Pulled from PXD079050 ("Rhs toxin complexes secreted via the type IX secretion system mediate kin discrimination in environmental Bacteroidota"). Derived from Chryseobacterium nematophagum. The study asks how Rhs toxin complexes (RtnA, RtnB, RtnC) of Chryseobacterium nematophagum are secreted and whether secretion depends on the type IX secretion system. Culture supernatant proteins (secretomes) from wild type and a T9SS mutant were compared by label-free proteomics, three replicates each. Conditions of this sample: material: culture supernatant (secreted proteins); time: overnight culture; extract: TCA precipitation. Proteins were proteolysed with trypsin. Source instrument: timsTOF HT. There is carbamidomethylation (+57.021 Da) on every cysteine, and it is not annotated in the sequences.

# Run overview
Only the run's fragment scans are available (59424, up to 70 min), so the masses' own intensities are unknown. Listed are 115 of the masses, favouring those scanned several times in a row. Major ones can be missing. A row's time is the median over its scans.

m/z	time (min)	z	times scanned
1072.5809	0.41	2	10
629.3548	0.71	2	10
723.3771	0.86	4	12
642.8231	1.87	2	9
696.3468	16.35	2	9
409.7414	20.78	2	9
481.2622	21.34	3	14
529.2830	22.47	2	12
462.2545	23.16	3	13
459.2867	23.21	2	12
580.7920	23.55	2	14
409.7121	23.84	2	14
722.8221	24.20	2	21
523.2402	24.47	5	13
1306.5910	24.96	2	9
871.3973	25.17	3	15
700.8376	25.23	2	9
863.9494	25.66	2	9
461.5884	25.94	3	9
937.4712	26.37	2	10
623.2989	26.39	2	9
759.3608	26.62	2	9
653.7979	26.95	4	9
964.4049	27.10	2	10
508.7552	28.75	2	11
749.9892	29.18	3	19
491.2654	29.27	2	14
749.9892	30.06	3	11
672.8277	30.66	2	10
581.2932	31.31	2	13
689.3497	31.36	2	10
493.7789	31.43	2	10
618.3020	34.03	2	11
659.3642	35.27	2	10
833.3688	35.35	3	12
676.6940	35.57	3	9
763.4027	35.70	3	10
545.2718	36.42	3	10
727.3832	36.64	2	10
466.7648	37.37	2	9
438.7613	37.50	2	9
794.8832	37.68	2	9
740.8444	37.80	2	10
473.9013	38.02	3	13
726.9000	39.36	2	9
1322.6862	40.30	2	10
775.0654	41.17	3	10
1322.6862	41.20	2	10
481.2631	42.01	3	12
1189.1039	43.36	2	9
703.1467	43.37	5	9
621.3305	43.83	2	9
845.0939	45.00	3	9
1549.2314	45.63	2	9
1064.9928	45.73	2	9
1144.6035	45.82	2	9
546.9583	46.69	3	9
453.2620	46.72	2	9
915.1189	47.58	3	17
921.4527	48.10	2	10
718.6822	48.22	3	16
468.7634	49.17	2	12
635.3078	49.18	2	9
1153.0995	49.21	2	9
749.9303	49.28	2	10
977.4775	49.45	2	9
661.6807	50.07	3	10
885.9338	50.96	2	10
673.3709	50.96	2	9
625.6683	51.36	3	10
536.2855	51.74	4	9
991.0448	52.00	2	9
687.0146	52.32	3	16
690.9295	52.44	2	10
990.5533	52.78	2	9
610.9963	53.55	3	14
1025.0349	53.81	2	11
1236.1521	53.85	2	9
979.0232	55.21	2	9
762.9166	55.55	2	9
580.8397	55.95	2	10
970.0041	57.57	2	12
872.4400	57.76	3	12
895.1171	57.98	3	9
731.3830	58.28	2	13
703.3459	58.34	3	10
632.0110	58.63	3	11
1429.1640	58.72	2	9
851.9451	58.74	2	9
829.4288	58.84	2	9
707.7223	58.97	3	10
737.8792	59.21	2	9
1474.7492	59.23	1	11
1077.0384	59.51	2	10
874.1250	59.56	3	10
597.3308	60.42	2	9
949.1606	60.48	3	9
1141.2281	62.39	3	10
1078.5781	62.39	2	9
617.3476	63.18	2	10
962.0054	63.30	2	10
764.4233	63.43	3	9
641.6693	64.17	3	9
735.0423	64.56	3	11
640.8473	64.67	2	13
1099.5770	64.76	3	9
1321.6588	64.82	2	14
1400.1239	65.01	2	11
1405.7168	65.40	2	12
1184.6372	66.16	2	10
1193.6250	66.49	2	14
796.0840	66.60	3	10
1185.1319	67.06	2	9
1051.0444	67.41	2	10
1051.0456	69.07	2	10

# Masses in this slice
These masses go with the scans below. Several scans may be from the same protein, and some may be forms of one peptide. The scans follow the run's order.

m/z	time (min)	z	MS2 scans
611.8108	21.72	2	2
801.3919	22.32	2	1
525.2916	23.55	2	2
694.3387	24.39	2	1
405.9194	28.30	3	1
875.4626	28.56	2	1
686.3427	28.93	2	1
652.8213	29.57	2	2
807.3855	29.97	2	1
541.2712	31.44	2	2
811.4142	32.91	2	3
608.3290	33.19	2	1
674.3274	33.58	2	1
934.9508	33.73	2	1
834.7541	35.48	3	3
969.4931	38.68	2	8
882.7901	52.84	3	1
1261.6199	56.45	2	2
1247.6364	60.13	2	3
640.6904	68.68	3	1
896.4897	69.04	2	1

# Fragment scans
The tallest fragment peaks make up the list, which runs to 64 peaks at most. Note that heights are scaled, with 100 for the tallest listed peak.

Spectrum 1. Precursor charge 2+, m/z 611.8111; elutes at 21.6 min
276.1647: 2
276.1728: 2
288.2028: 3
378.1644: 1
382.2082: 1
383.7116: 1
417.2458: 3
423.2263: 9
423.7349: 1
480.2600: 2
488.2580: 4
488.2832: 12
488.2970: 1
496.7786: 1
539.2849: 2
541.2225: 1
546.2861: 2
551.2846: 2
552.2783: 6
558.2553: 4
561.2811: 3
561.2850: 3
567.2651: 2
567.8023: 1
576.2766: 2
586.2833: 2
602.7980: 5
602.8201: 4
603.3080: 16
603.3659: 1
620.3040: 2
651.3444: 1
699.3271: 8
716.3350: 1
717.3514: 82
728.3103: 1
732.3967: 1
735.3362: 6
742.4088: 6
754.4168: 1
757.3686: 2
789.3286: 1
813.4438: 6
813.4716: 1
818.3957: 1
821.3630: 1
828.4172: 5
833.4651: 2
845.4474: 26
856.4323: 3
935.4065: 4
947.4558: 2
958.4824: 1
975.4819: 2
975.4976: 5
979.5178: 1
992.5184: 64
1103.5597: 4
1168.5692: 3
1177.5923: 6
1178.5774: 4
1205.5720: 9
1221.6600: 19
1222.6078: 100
Call: TEFKNDAELR
Confidence: high, 99%
Source protein: Outer membrane protein assembly factor BamD (bamD, A0A3M7L8W8)
Labelled peaks:
  1222.6078 parent
  717.3514 y6
  992.5184 y8
  845.4474 y7
  603.3080 y5
  488.2832 y4
  423.2263 y7²⁺
  735.3362 b6
  552.2783 y9-H2O²⁺
  602.7980 parent-H2O²⁺
  828.4172 y7-NH3
  1103.5597 y9-H2O
  935.4065 b8
  561.2811 y9²⁺
  417.2458 y3
  288.2028 y2
  975.4819 y8-NH3
  620.3040 b5
  276.1728 internal-FK
  586.2833 y5-NH3
  378.1644 b3

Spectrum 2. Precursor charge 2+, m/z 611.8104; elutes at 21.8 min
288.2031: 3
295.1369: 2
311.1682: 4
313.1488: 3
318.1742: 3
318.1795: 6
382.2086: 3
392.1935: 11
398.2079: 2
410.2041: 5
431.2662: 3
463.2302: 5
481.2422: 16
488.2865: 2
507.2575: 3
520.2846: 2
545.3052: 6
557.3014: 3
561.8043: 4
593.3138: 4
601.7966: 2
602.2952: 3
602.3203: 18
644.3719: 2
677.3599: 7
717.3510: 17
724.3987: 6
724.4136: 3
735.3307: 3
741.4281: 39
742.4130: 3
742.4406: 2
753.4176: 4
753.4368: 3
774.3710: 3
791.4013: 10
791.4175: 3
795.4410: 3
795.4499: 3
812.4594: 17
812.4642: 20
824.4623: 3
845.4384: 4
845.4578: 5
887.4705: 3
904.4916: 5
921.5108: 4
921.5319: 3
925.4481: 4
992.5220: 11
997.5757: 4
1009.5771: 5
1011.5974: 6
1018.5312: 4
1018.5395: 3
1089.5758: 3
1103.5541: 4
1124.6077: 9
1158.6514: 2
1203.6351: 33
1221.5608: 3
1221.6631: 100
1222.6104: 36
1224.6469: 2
The same precursor as scan 1 and at about the same time. Recurring here: scan 1's b6, y2, y4, y6, y7 and y8.
Call: TEFKNDAELR
Confidence: fairly high, 90%
Source protein: Outer membrane protein assembly factor BamD (bamD, A0A3M7L8W8)
Labelled peaks:
  1222.6104 parent
  717.3510 y6
  992.5220 y8
  1103.5541 y9-H2O
  845.4384 y7
  602.2952 b5-H2O
  288.2031 y2
  735.3307 b6
  488.2865 y4

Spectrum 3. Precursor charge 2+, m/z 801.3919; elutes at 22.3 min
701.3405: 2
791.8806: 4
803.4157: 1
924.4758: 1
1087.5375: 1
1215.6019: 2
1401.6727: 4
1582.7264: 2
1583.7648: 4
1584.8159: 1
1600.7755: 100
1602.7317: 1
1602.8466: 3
Call: SLGEQYKNTAYAEK
Confidence: fairly high, 90%
Source protein: Outer membrane protein assembly factor BamD (bamD, A0A3M7L8W8)
Labelled peaks:
  1401.6727 y12
  701.3405 y12²⁺
  1215.6019 y10
  924.4758 y8
  1087.5375 y9

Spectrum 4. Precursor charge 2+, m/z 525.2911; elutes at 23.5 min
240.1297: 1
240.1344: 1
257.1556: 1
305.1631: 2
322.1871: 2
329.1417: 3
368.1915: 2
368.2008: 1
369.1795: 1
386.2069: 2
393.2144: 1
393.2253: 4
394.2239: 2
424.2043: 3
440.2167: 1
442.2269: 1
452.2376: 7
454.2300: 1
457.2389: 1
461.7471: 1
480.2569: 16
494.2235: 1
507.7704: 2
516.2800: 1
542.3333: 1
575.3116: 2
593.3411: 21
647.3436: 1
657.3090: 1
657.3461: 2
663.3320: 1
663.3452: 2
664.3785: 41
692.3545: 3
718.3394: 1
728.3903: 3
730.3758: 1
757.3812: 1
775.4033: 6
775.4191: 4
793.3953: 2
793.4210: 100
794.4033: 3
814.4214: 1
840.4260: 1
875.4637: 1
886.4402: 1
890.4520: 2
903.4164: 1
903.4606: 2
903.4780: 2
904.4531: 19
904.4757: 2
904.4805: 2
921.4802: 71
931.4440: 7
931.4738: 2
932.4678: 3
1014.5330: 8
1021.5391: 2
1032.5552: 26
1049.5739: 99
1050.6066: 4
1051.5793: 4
Call: KQEALSAFR
Confidence: high, 99%
Source protein: Outer membrane protein assembly factor BamD (bamD, A0A3M7L8W8)
Labelled peaks:
  793.4210 y7
  1049.5739 parent
  921.4802 y8
  664.3785 y6
  593.3411 y5
  904.4531 y8-NH3
  480.2569 y4
  452.2376 y8-H2O²⁺
  775.4033 y7-H2O
  393.2253 y3
  728.3903 b7
  903.4606 y8-H2O
  368.1915 b3-H2O
  305.1631 y2-NH3
  386.2069 b3
  322.1871 y2
  240.1344 b2-NH3
  369.1795 b3-NH3
  442.2269 internal-QEAL
  440.2167 b4-NH3
  875.4637 b8
  457.2389 b4

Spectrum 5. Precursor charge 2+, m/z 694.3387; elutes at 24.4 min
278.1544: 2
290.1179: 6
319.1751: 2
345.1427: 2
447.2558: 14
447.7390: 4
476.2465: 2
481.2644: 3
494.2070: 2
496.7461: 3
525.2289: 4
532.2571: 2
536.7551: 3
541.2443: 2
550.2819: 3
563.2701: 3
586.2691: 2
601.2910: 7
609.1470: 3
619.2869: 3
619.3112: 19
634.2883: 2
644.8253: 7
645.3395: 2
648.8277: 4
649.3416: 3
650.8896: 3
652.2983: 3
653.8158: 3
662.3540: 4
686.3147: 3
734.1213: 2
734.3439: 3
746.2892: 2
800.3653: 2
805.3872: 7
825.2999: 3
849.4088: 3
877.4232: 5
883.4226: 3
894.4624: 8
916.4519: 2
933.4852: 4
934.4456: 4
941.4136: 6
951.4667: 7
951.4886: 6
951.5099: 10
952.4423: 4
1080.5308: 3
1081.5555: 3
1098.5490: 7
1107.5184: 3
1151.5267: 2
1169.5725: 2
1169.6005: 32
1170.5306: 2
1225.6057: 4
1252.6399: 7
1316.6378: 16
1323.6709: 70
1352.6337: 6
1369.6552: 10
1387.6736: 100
Call: AM(+15.99)AFGFKGDTQAK
Confidence: high, 99%
Source protein: Outer membrane protein assembly factor BamD (bamD, A0A3M7L8W8)
Labelled peaks:
  1387.6736 parent
  1169.6005 y11
  619.3112 y6
  1316.6378 y12
  447.2558 y4
  894.4624 y8
  1098.5490 y10
  1252.6399 y12-CH4SO
  601.2910 y6-H2O
  951.4886 y9
  290.1179 b3
  941.4136 b9
  877.4232 b9-CH4SO
  934.4456 y9-NH3
  447.7390 y8²⁺
  933.4852 y9-H2O
  1080.5308 y10-H2O
  1170.5306 b11
  345.1427 internal-DTQ
  494.2070 b5
  476.2465 y9²⁺

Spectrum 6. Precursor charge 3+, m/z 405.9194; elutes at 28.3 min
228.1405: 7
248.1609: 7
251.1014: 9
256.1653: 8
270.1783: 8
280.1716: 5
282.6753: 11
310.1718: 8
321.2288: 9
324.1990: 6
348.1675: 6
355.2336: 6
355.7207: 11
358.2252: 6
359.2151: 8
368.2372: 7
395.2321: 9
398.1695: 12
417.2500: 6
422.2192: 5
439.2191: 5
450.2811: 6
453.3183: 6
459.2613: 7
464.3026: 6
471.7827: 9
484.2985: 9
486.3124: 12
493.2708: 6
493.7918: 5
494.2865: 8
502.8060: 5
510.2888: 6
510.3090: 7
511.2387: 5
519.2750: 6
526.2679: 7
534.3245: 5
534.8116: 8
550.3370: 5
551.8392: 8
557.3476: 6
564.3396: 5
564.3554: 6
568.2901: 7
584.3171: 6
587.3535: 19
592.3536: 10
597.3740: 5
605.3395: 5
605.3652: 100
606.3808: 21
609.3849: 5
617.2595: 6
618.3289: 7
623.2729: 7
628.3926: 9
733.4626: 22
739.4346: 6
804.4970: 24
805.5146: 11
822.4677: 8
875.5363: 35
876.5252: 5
Call: IVQAAKPLFTK
Confidence: high, 99%
Source protein: Outer membrane protein assembly factor BamD (bamD, A0A3M7L8W8)
Labelled peaks:
  605.3652 y5
  875.5363 y8
  804.4970 y7
  733.4626 y6
  587.3535 y5-H2O
  395.2321 y3
  551.8392 y10²⁺
  248.1609 y2
  459.2613 internal-PLFT
  358.2252 y6-H2O²⁺
  493.7918 y9-NH3²⁺

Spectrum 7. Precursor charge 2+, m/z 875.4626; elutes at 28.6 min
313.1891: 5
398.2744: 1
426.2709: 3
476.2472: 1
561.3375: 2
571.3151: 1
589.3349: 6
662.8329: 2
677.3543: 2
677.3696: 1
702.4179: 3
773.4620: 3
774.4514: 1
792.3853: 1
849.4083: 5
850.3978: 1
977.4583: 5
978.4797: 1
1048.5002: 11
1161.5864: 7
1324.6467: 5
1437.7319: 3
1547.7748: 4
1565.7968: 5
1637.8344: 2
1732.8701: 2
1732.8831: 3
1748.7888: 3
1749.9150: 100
Call: LAQIYIAQGDSSEARK
Confidence: high, 99%
Source protein: Outer membrane protein assembly factor BamD (bamD, A0A3M7L8W8)
Labelled peaks:
  1749.9150 parent
  1048.5002 y10
  1161.5864 y11
  589.3349 b5
  1324.6467 y12
  313.1891 b3
  849.4083 y8
  1565.7968 y14
  977.4583 y9
  1547.7748 y14-H2O
  702.4179 b6
  1437.7319 y13
  426.2709 b4
  773.4620 b7
  662.8329 y12²⁺
  677.3543 y6
  561.3375 a5
  476.2472 internal-AQIY
  792.3853 y7
  398.2744 a4

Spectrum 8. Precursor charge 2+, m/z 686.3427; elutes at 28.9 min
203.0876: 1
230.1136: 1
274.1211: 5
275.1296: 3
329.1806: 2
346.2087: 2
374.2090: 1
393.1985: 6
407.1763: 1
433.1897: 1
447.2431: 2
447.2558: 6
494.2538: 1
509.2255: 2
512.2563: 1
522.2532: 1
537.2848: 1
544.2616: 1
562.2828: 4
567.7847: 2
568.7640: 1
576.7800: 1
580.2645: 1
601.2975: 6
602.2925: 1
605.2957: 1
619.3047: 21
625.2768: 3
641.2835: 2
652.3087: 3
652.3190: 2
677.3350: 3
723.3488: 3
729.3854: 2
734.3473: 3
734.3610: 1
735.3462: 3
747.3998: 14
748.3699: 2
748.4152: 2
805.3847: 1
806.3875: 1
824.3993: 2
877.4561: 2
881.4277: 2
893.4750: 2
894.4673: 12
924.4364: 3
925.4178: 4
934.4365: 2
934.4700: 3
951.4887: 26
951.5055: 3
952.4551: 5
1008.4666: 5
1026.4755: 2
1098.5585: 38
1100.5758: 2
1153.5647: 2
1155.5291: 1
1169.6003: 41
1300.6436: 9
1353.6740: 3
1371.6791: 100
Compared with scan 5, the neutral mass is about 15.99 Da lighter. Recurring here: that scan's y4, y6, y8, y9, y10 and y11. Shifted by that mass: that scan's b3 to 274.1211, b9 to 925.4178, y12 to 1300.6436.
Call: AMAFGFKGDTQAK
Confidence: high, 99%
Source protein: Outer membrane protein assembly factor BamD (bamD, A0A3M7L8W8)
Labelled peaks:
  1371.6791 parent
  1169.6003 y11
  1098.5585 y10
  951.4887 y9
  619.3047 y6
  747.3998 y7
  894.4673 y8
  1300.6436 y12
  447.2558 y4
  601.2975 y6-H2O
  274.1211 b3
  1008.4666 b10-H2O
  925.4178 b9
  562.2828 y5
  934.4700 y9-NH3
  625.2768 b6
  677.3350 parent-H2O²⁺
  346.2087 y3
  729.3854 y7-H2O
  329.1806 y3-NH3
  1026.4755 b10
  230.1136 internal-TQ
  374.2090 y7²⁺
  203.0876 b2
  576.7800 y11-NH3²⁺
  407.1763 internal-MAFG
  568.7640 b11-H2O²⁺

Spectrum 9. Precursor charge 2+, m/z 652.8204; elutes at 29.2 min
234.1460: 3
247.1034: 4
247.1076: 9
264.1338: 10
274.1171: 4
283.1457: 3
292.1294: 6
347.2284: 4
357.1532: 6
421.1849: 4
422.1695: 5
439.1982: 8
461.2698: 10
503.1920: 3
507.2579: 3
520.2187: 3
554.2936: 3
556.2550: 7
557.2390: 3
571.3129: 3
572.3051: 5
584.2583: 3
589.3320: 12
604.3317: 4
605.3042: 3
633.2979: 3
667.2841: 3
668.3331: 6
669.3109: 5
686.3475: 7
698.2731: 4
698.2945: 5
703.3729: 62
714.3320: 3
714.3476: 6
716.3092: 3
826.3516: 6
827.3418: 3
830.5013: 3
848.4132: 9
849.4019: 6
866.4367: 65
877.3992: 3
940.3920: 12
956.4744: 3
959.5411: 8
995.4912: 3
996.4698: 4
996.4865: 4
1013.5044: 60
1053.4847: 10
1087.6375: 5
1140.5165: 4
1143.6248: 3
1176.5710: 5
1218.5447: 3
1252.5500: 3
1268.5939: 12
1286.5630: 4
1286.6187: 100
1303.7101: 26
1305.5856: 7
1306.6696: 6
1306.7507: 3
Call: QYFYNQNLSK
Confidence: high, 99%
Source protein: Outer membrane protein assembly factor BamD (bamD, A0A3M7L8W8)
Labelled peaks:
  866.4367 y7
  703.3729 y6
  1013.5044 y8
  589.3320 y5
  940.3920 b7-H2O
  1053.4847 b8-H2O
  264.1338 a2
  461.2698 y4
  439.1982 b3
  686.3475 y6-NH3
  849.4019 y7-NH3
  357.1532 internal-NQN
  292.1294 b2
  826.3516 b6-H2O
  1176.5710 y9
  698.2945 b5-H2O
  572.3051 y5-NH3
  422.1695 b3-NH3
  347.2284 y3
  274.1171 b2-H2O
  421.1849 b3-H2O
  1140.5165 b9-H2O
  996.4865 y8-NH3
  584.2583 b4-H2O
  995.4912 y8-H2O
  716.3092 b5
  234.1460 y2
  827.3418 b6-NH3
  507.2579 y8²⁺
  520.2187 internal-YNQN

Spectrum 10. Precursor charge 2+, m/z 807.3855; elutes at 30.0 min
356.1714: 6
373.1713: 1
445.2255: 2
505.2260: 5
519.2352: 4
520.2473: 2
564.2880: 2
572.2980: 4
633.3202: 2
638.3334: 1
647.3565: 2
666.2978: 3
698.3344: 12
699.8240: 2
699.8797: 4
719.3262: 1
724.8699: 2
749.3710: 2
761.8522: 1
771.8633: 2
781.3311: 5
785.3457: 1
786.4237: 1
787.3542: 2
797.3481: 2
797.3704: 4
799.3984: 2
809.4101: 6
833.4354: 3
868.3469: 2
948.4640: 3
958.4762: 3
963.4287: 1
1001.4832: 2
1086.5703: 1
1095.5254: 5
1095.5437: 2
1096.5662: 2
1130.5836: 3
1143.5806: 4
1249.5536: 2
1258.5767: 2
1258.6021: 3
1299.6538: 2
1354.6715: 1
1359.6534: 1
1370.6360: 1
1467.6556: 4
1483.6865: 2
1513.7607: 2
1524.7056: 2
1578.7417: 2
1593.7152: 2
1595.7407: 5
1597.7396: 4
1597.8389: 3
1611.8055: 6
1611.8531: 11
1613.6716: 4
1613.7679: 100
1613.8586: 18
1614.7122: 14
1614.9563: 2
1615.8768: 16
Call: AFHYFDSIKDQDK
Confidence: high, 99%
Source protein: Outer membrane protein assembly factor BamD (bamD, A0A3M7L8W8)
Labelled peaks:
  1613.7679 parent
  698.3344 y11²⁺
  356.1714 b3
  1095.5254 y9
  781.3311 b6
  505.2260 y4
  1467.6556 b12
  519.2352 b4
  1258.6021 y10
  948.4640 y8
  833.4354 y7
  666.2978 b5
  1524.7056 y12-H2O
  771.8633 y12²⁺
  633.3202 y5
  963.4287 b8-H2O
  373.1713 y3-NH3

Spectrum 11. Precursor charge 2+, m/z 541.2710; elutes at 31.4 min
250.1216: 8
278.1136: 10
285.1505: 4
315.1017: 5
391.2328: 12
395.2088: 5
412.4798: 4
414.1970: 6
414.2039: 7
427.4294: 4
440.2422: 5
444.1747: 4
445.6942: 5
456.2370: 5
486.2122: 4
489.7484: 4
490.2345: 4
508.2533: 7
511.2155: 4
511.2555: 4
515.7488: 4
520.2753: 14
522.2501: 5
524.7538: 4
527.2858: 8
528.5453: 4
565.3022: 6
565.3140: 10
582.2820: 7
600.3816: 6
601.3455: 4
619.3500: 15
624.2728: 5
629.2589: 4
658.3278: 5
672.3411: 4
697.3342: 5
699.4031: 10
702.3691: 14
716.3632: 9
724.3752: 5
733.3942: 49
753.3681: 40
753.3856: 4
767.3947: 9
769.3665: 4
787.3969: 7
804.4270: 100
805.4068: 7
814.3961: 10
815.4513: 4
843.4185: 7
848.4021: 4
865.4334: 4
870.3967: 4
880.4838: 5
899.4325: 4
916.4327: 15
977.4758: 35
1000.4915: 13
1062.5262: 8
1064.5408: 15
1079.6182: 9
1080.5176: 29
Call: NYANVELMK
Confidence: high, 99%
Source protein: Outer membrane protein assembly factor BamD (bamD, A0A3M7L8W8)
Labelled peaks:
  804.4270 y7
  733.3942 y6
  619.3500 y5
  520.2753 y4
  391.2328 y3
  278.1136 b2
  716.3632 y6-NH3
  250.1216 a2
  787.3969 y7-NH3
  414.1970 internal-ANVE
  601.3455 y5-H2O

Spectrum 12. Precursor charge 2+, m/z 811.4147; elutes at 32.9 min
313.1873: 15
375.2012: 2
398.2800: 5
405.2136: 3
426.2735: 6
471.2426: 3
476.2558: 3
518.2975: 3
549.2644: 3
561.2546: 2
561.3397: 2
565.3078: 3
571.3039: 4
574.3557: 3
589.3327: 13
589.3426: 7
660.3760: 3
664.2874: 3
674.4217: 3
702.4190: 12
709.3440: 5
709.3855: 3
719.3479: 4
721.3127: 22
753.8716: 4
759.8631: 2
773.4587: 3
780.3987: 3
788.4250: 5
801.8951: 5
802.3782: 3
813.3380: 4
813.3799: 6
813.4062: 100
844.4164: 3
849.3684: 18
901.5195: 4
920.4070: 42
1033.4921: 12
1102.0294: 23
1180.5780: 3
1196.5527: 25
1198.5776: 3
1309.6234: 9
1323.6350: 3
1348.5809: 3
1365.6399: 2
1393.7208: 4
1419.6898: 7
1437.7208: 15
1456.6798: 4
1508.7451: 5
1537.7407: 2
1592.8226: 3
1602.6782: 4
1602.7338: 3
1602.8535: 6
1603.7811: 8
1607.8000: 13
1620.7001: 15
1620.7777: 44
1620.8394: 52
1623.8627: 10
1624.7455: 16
Relative to scan 7, the neutral mass is about 128.10 Da lighter. Shared peaks include scan 7's b3, b4, b5, b6 and b7. Moved by the same mass: scan 7's y6 to 549.2644 (y5 here), y7 to 664.2874 (y6 here), y8 to 721.3127 (y7 here), y9 to 849.3684 (y8 here), y10 to 920.4070 (y9 here).
Call: LAQIYIAQGDSSEAR
Confidence: high, 99%
Source protein: Outer membrane protein assembly factor BamD (bamD, A0A3M7L8W8)
Labelled peaks:
  920.4070 y9
  1196.5527 y11
  721.3127 y7
  849.3684 y8
  313.1873 b3
  1437.7208 y13
  589.3327 b5
  1033.4921 y10
  702.4190 b6
  1309.6234 y12
  1419.6898 y13-H2O
  426.2735 b4
  1508.7451 y14
  398.2800 a4
  719.3479 y13²⁺
  901.5195 b8
  549.2644 y5
  773.4587 b7
  674.4217 a6
  518.2975 internal-QIYI
  405.2136 internal-QIY
  664.2874 y6
  375.2012 y3
  561.3397 a5

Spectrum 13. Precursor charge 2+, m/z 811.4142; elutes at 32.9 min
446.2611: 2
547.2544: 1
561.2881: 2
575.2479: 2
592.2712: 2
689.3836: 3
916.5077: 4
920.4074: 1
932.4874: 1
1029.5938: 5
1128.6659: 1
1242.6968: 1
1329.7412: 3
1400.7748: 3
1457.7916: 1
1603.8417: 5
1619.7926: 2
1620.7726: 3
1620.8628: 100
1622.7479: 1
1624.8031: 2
Call: LAQIYIAQGDSSEAR
Confidence: low, 60%
Could also be: something else (low, 40%)
Source protein: Outer membrane protein assembly factor BamD (bamD, A0A3M7L8W8), if the peptide is right
Labelled peaks:
  920.4074 y9
Likely co-fragmented peptide: YGASNVINIKDEGLK (2+), giving y4 446.2611, y5 561.2881, b6 592.2712, y6 689.3836, y8 916.5077, b9 932.4874, y9 1029.5938, y10 1128.6659, y11 1242.6968, y12 1329.7412, y13 1400.7748, y14 1457.7916

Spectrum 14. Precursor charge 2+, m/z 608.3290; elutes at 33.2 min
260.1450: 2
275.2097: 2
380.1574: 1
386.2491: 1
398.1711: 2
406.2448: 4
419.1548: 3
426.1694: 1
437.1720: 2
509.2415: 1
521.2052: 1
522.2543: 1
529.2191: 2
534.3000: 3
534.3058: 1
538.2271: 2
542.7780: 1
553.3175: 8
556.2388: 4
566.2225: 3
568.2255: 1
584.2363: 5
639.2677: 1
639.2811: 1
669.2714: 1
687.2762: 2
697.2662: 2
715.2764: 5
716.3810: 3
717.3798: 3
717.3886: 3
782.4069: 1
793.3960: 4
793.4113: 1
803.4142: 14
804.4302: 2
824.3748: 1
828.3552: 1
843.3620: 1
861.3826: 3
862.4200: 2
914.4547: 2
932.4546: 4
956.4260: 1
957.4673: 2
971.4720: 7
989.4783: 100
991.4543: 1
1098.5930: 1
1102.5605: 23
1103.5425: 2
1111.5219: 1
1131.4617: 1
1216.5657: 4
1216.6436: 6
Call: IIGESYFMKK
Confidence: high, 99%
Source protein: Outer membrane protein assembly factor BamD (bamD, A0A3M7L8W8)
Labelled peaks:
  989.4783 y8
  1102.5605 y9
  803.4142 y6
  553.3175 y4
  971.4720 y8-H2O
  932.4546 y7
  406.2448 y3
  716.3810 y5
  275.2097 y2
  398.1711 internal-SYF
  260.1450 internal-MK
  542.7780 y9-H2O²⁺

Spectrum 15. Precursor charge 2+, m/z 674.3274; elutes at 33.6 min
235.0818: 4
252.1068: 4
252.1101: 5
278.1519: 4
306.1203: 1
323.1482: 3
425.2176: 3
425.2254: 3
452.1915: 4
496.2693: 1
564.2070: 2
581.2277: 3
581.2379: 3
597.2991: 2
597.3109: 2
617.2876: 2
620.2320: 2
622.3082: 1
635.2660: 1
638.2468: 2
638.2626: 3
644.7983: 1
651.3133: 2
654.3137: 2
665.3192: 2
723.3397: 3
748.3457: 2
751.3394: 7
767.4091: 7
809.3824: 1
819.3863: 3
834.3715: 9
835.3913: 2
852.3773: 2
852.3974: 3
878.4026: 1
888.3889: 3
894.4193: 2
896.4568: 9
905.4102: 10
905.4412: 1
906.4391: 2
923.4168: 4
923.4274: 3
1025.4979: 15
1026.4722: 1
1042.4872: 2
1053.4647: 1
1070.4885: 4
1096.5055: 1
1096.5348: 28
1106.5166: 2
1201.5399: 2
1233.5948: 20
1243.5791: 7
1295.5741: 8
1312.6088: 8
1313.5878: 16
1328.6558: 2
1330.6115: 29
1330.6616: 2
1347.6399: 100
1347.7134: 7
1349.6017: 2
Call: NHAEEGLTAFMK
Confidence: high, 99%
Source protein: Outer membrane protein assembly factor BamD (bamD, A0A3M7L8W8)
Labelled peaks:
  1347.6399 parent
  1096.5348 y10
  1233.5948 y11
  1025.4979 y9
  905.4102 b9-H2O
  834.3715 b8-H2O
  896.4568 y8
  767.4091 y7
  751.3394 b7
  252.1101 b2
  923.4168 b9
  235.0818 b2-NH3
  1070.4885 b10
  278.1519 y2
  452.1915 b4
  425.2254 y3
  323.1482 b3
  723.3397 a7
  581.2277 b5
  597.3109 y5
  620.2320 b6-H2O
  1201.5399 b11
  638.2468 b6
  852.3773 b8
  564.2070 b5-NH3
  665.3192 parent-H2O²⁺
  306.1203 b3-NH3
  1053.4647 b10-NH3

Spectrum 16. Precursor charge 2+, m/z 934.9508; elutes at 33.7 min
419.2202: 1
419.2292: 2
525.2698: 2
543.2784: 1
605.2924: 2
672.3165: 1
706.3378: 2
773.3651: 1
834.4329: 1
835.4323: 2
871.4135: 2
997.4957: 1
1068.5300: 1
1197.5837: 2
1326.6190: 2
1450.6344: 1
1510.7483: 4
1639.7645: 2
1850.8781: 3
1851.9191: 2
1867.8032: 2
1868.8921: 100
Call: GATEALEEAYKTADGSQK
Confidence: high, 99%
Source protein: Outer membrane protein assembly factor BamD (bamD, A0A3M7L8W8)
Labelled peaks:
  1868.8921 parent
  1510.7483 y14
  706.3378 y7
  1639.7645 y15
  419.2292 y4
  1326.6190 y12
  525.2698 b6-H2O
  1197.5837 y11
  605.2924 y6
  834.4329 y8
  997.4957 y9
  543.2784 b6
  1068.5300 y10
  672.3165 b7

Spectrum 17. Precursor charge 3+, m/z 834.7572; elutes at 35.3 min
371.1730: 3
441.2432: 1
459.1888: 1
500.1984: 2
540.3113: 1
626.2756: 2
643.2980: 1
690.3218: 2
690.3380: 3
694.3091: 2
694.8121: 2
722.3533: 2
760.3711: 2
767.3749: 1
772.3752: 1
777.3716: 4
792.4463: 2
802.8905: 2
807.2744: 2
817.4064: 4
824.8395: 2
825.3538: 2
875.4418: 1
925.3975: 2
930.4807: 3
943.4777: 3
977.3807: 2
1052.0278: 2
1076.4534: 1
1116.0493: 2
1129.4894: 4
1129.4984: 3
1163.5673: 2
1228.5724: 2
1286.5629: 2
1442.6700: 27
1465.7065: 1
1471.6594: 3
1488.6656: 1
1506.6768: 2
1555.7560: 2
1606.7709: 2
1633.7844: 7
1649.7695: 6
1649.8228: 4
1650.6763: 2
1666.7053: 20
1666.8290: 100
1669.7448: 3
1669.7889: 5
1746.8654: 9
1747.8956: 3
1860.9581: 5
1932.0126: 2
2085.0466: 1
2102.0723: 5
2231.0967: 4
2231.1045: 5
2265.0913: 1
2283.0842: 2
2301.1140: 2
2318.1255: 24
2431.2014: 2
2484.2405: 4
Call: AISEGNALLNENISDSYKAEVHK
Confidence: fairly high, 90%
Source protein: Outer membrane protein assembly factor BamD (bamD, A0A3M7L8W8)
Labelled peaks:
  2318.1255 y21
  1746.8654 y15
  1633.7844 y14
  2102.0723 y19
  2231.0967 y20
  930.4807 y16²⁺
  760.3711 y13²⁺
  626.2756 b7-NH3
  2431.2014 y22
  1116.0493 y20²⁺
  1163.5673 y10
  2301.1140 y21-NH3
  643.2980 b7
  2085.0466 y19-NH3

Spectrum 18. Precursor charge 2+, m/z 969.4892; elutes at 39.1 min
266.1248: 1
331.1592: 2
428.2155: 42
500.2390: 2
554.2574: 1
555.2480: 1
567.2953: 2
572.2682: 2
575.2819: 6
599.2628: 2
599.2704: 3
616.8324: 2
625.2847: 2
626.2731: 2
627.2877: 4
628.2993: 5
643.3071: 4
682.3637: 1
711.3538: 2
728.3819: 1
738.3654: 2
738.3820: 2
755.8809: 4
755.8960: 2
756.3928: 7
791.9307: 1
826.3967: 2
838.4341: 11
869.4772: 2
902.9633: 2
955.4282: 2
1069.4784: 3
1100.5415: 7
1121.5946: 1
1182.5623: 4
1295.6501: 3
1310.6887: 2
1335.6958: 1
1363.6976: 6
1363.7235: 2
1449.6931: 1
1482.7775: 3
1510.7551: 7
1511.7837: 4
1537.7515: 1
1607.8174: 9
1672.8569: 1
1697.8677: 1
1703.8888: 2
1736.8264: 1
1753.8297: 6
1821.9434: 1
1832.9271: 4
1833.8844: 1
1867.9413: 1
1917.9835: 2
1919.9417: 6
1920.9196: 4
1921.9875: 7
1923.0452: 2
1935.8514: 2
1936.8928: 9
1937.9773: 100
Relative to scan 17, this peptide measures about 564.29 Da lighter. The peaks in common include that scan's b7. Moved by the same mass: scan 17's y10 to 599.2704 (y5 here), y14 to 1069.4784 (y9 here), y15 to 1182.5623 (y10 here), y21 to 1753.8297 (y16 here).
Call: AISEGNALLNENISDSYK
Confidence: fairly high, 90%
Source protein: Outer membrane protein assembly factor BamD (bamD, A0A3M7L8W8)
Labelled peaks:
  756.3928 b8
  1753.8297 y16
  1182.5623 y10
  643.3071 b7
  1069.4784 y9
  1295.6501 y11
  599.2704 y5
  826.3967 y7
  626.2731 b7-NH3
  955.4282 y8
  738.3820 b8-H2O
  869.4772 b9
  572.2682 b6
  555.2480 b6-NH3
  554.2574 b6-H2O
  1537.7515 y14

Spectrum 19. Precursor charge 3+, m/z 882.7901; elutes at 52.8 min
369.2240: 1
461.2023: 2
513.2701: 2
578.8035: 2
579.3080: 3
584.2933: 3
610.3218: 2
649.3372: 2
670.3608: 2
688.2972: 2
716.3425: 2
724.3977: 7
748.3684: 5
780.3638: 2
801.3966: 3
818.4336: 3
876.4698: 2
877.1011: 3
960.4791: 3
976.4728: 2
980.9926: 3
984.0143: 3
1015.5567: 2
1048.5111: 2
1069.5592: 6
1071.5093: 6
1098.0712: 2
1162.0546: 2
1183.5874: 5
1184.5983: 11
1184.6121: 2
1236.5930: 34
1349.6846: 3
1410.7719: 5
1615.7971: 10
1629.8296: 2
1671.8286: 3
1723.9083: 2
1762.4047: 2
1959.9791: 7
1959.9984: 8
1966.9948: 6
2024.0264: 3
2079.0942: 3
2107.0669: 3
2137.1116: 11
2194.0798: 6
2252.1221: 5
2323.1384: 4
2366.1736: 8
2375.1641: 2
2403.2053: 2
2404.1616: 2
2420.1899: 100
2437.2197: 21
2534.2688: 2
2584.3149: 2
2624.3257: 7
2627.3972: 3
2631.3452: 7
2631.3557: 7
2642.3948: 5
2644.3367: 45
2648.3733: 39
Call: LLPESFPEKQQLPYDLGYAYFK
Confidence: fairly high, 90%
Source protein: Outer membrane protein assembly factor BamD (bamD, A0A3M7L8W8)
Labelled peaks:
  2420.1899 y20
  1236.5930 y10
  724.3977 internal-PEKQQL
  1959.9791 y16
  2194.0798 y18
  1410.7719 b12
  748.3684 y6
  2323.1384 y19
  2107.0669 y17
  1349.6846 y11
  877.1011 parent-NH3³⁺
  649.3372 b11²⁺
  461.2023 internal-PESF
  1162.0546 y19²⁺
  976.4728 y8

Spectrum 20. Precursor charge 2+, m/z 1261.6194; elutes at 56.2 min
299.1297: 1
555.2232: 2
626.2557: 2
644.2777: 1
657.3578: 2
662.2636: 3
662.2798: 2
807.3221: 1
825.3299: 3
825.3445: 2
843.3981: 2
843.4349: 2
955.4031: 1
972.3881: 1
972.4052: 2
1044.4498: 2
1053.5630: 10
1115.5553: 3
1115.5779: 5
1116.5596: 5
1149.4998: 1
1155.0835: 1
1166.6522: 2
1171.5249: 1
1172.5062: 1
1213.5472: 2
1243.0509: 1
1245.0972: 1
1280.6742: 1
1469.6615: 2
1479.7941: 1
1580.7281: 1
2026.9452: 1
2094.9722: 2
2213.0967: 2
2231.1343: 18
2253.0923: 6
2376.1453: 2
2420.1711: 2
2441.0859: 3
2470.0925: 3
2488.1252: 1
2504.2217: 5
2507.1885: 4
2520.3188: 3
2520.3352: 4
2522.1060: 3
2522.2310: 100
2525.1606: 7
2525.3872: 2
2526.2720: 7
Call: EYPNSAYFAQANLPLADYYLAK
Confidence: high, 99%
Source protein: Outer membrane protein assembly factor BamD (bamD, A0A3M7L8W8)
Labelled peaks:
  2522.2310 parent
  1053.5630 y9
  1115.5553 y20²⁺
  662.2798 b6
  1469.6615 b13
  2376.1453 b21
  1166.6522 y10
  972.4052 b8
  2213.0967 y20-NH3
  843.4349 y7
  825.3445 b7
  657.3578 y5
  1280.6742 y11
  807.3221 b7-H2O
  1171.5249 b10
  1479.7941 y13
  644.2777 b6-H2O

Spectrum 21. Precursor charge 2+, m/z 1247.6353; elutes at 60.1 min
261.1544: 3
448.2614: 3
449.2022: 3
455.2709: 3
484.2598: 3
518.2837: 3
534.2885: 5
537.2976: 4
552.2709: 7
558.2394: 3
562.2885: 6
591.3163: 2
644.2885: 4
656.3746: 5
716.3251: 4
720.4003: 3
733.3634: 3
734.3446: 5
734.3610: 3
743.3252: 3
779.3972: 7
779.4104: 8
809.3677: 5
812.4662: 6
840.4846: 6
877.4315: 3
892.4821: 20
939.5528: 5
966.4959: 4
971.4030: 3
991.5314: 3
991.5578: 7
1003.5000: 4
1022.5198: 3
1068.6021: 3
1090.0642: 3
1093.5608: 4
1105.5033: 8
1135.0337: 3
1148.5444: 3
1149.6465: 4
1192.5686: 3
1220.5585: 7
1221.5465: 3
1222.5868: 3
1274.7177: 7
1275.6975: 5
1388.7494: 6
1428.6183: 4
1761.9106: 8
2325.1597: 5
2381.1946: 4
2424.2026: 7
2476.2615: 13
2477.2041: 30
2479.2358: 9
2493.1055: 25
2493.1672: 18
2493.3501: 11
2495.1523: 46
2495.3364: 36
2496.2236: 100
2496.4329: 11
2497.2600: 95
Call: LGYDIGNPFENPSVVIQNYINK
Confidence: fairly high, 90%
Source protein: Outer membrane protein assembly factor BamD (bamD, A0A3M7L8W8)
Labelled peaks:
  892.4821 y7
  1761.9106 y15
  779.4104 y6
  991.5578 y8
  1274.7177 y11
  1220.5585 b11
  1388.7494 y12
  562.2885 b5
  534.2885 a5
  2381.1946 y21
  716.3251 b7-NH3
  537.2976 y4
  449.2022 b4
  261.1544 y2
  733.3634 b7
  1192.5686 a11

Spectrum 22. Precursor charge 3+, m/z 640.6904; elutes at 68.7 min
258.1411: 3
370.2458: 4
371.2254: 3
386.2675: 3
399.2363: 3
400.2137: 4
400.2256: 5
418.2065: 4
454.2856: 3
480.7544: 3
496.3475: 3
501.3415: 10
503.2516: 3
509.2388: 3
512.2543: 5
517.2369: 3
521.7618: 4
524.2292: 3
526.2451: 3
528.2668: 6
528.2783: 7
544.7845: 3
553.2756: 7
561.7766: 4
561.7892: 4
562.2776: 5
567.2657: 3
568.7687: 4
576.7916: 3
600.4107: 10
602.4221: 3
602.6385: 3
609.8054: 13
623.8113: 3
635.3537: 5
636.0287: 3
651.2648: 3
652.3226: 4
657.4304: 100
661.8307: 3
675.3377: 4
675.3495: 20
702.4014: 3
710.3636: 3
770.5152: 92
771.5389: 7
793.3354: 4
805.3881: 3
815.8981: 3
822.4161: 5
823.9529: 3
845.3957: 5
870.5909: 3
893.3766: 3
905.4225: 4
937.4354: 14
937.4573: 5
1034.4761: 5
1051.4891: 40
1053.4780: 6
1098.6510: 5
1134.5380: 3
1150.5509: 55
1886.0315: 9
Call: KEAAQFFDNVIGVILQK
Confidence: high, 99%
Source protein: Outer membrane protein assembly factor BamD (bamD, A0A3M7L8W8)
Labelled peaks:
  657.4304 y6
  770.5152 y7
  1150.5509 b10
  1051.4891 b9
  675.3495 b6
  937.4354 b8
  501.3415 y4
  600.4107 y5
  528.2783 b5
  1034.4761 b9-NH3
  822.4161 b7
  1098.6510 y10
  418.2065 internal-AAQF
  400.2137 b4
  652.3226 b12-NH3²⁺
  370.2458 y3-H2O
  710.3636 b13²⁺
  567.2657 b10-NH3²⁺
  526.2451 b9²⁺
  805.3881 b7-NH3
  517.2369 b9-H2O²⁺
  258.1411 b2
  371.2254 y3-NH3
  623.8113 b11-NH3²⁺

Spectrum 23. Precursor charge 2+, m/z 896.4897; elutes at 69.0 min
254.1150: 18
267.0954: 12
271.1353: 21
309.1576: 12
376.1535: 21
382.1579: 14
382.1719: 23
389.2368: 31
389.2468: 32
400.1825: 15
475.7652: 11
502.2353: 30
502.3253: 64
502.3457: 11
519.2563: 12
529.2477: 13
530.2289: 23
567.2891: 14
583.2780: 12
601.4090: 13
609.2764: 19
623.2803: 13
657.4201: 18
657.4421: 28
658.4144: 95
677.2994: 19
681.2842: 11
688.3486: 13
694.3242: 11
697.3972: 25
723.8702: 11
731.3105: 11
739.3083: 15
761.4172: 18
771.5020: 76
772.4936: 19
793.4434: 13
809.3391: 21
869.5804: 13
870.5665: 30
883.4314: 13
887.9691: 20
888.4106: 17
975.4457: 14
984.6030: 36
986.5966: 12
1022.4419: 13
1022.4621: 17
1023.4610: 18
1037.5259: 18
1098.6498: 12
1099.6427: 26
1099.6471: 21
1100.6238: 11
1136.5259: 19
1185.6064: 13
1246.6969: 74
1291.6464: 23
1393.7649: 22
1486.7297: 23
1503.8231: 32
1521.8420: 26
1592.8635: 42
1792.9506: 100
Against scan 22, this peptide measures about 128.08 Da lighter. The peaks in common include that scan's y6 and y10. Shifted by that mass: scan 22's b7 to 694.3242 (b6 here), b8 to 809.3391 (b7 here), b10 to 1022.4621 (b9 here).
Call: EAAQFFDNVIGVILQK
Confidence: fairly high, 90%
Source protein: Outer membrane protein assembly factor BamD (bamD, A0A3M7L8W8)
Labelled peaks:
  1503.8231 y13-NH3
  530.2289 b5-NH3
  382.1719 b4-H2O
  1291.6464 b12
  809.3391 b7
  887.9691 parent-NH3²⁺
  677.2994 b6-NH3
  254.1150 b3-H2O
  657.4201 y6
  1023.4610 b9+i
  1022.4621 b9
  400.1825 b4
  529.2477 b5-H2O
  869.5804 y8
  1098.6498 y10
  694.3242 b6

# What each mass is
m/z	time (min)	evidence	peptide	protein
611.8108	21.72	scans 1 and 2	TEFKNDAELR	bamD
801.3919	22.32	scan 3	SLGEQYKNTAYAEK	bamD
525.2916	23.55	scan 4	KQEALSAFR	bamD
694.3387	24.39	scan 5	AM(+15.99)AFGFKGDTQAK	bamD
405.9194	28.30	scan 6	IVQAAKPLFTK	bamD
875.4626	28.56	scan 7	LAQIYIAQGDSSEARK	bamD
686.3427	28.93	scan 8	AMAFGFKGDTQAK	bamD
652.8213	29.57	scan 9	QYFYNQNLSK	bamD
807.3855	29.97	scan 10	AFHYFDSIKDQDK	bamD
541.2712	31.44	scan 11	NYANVELMK	bamD
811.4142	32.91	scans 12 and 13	LAQIYIAQGDSSEAR	bamD
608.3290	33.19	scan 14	IIGESYFMKK	bamD
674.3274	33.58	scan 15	NHAEEGLTAFMK	bamD
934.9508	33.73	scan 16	GATEALEEAYKTADGSQK	bamD
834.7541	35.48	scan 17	AISEGNALLNENISDSYKAEVHK	bamD
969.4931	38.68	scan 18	AISEGNALLNENISDSYK	bamD
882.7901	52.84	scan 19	LLPESFPEKQQLPYDLGYAYFK	bamD
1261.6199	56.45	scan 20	EYPNSAYFAQANLPLADYYLAK	bamD
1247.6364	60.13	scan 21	LGYDIGNPFENPSVVIQNYINK	bamD
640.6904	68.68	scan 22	KEAAQFFDNVIGVILQK	bamD
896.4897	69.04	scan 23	EAAQFFDNVIGVILQK	bamD

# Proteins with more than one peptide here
- Scans 1, 2, 3, 4, 5, 6, 7, 8, 9, 10, 11, 12, 14, 15, 16, 17, 18, 19, 20, 21, 22 and 23: 20 peptides of Outer membrane protein assembly factor BamD (bamD, A0A3M7L8W8). These scans cover residues 56-65, 68-118, 160-177, 197-209, 231-263, 335-343, 365-386, 495-516, 536-545, 578-590, 670-694, 796-811 and 826-834 of its 987 residues. Scan 13 may belong here too.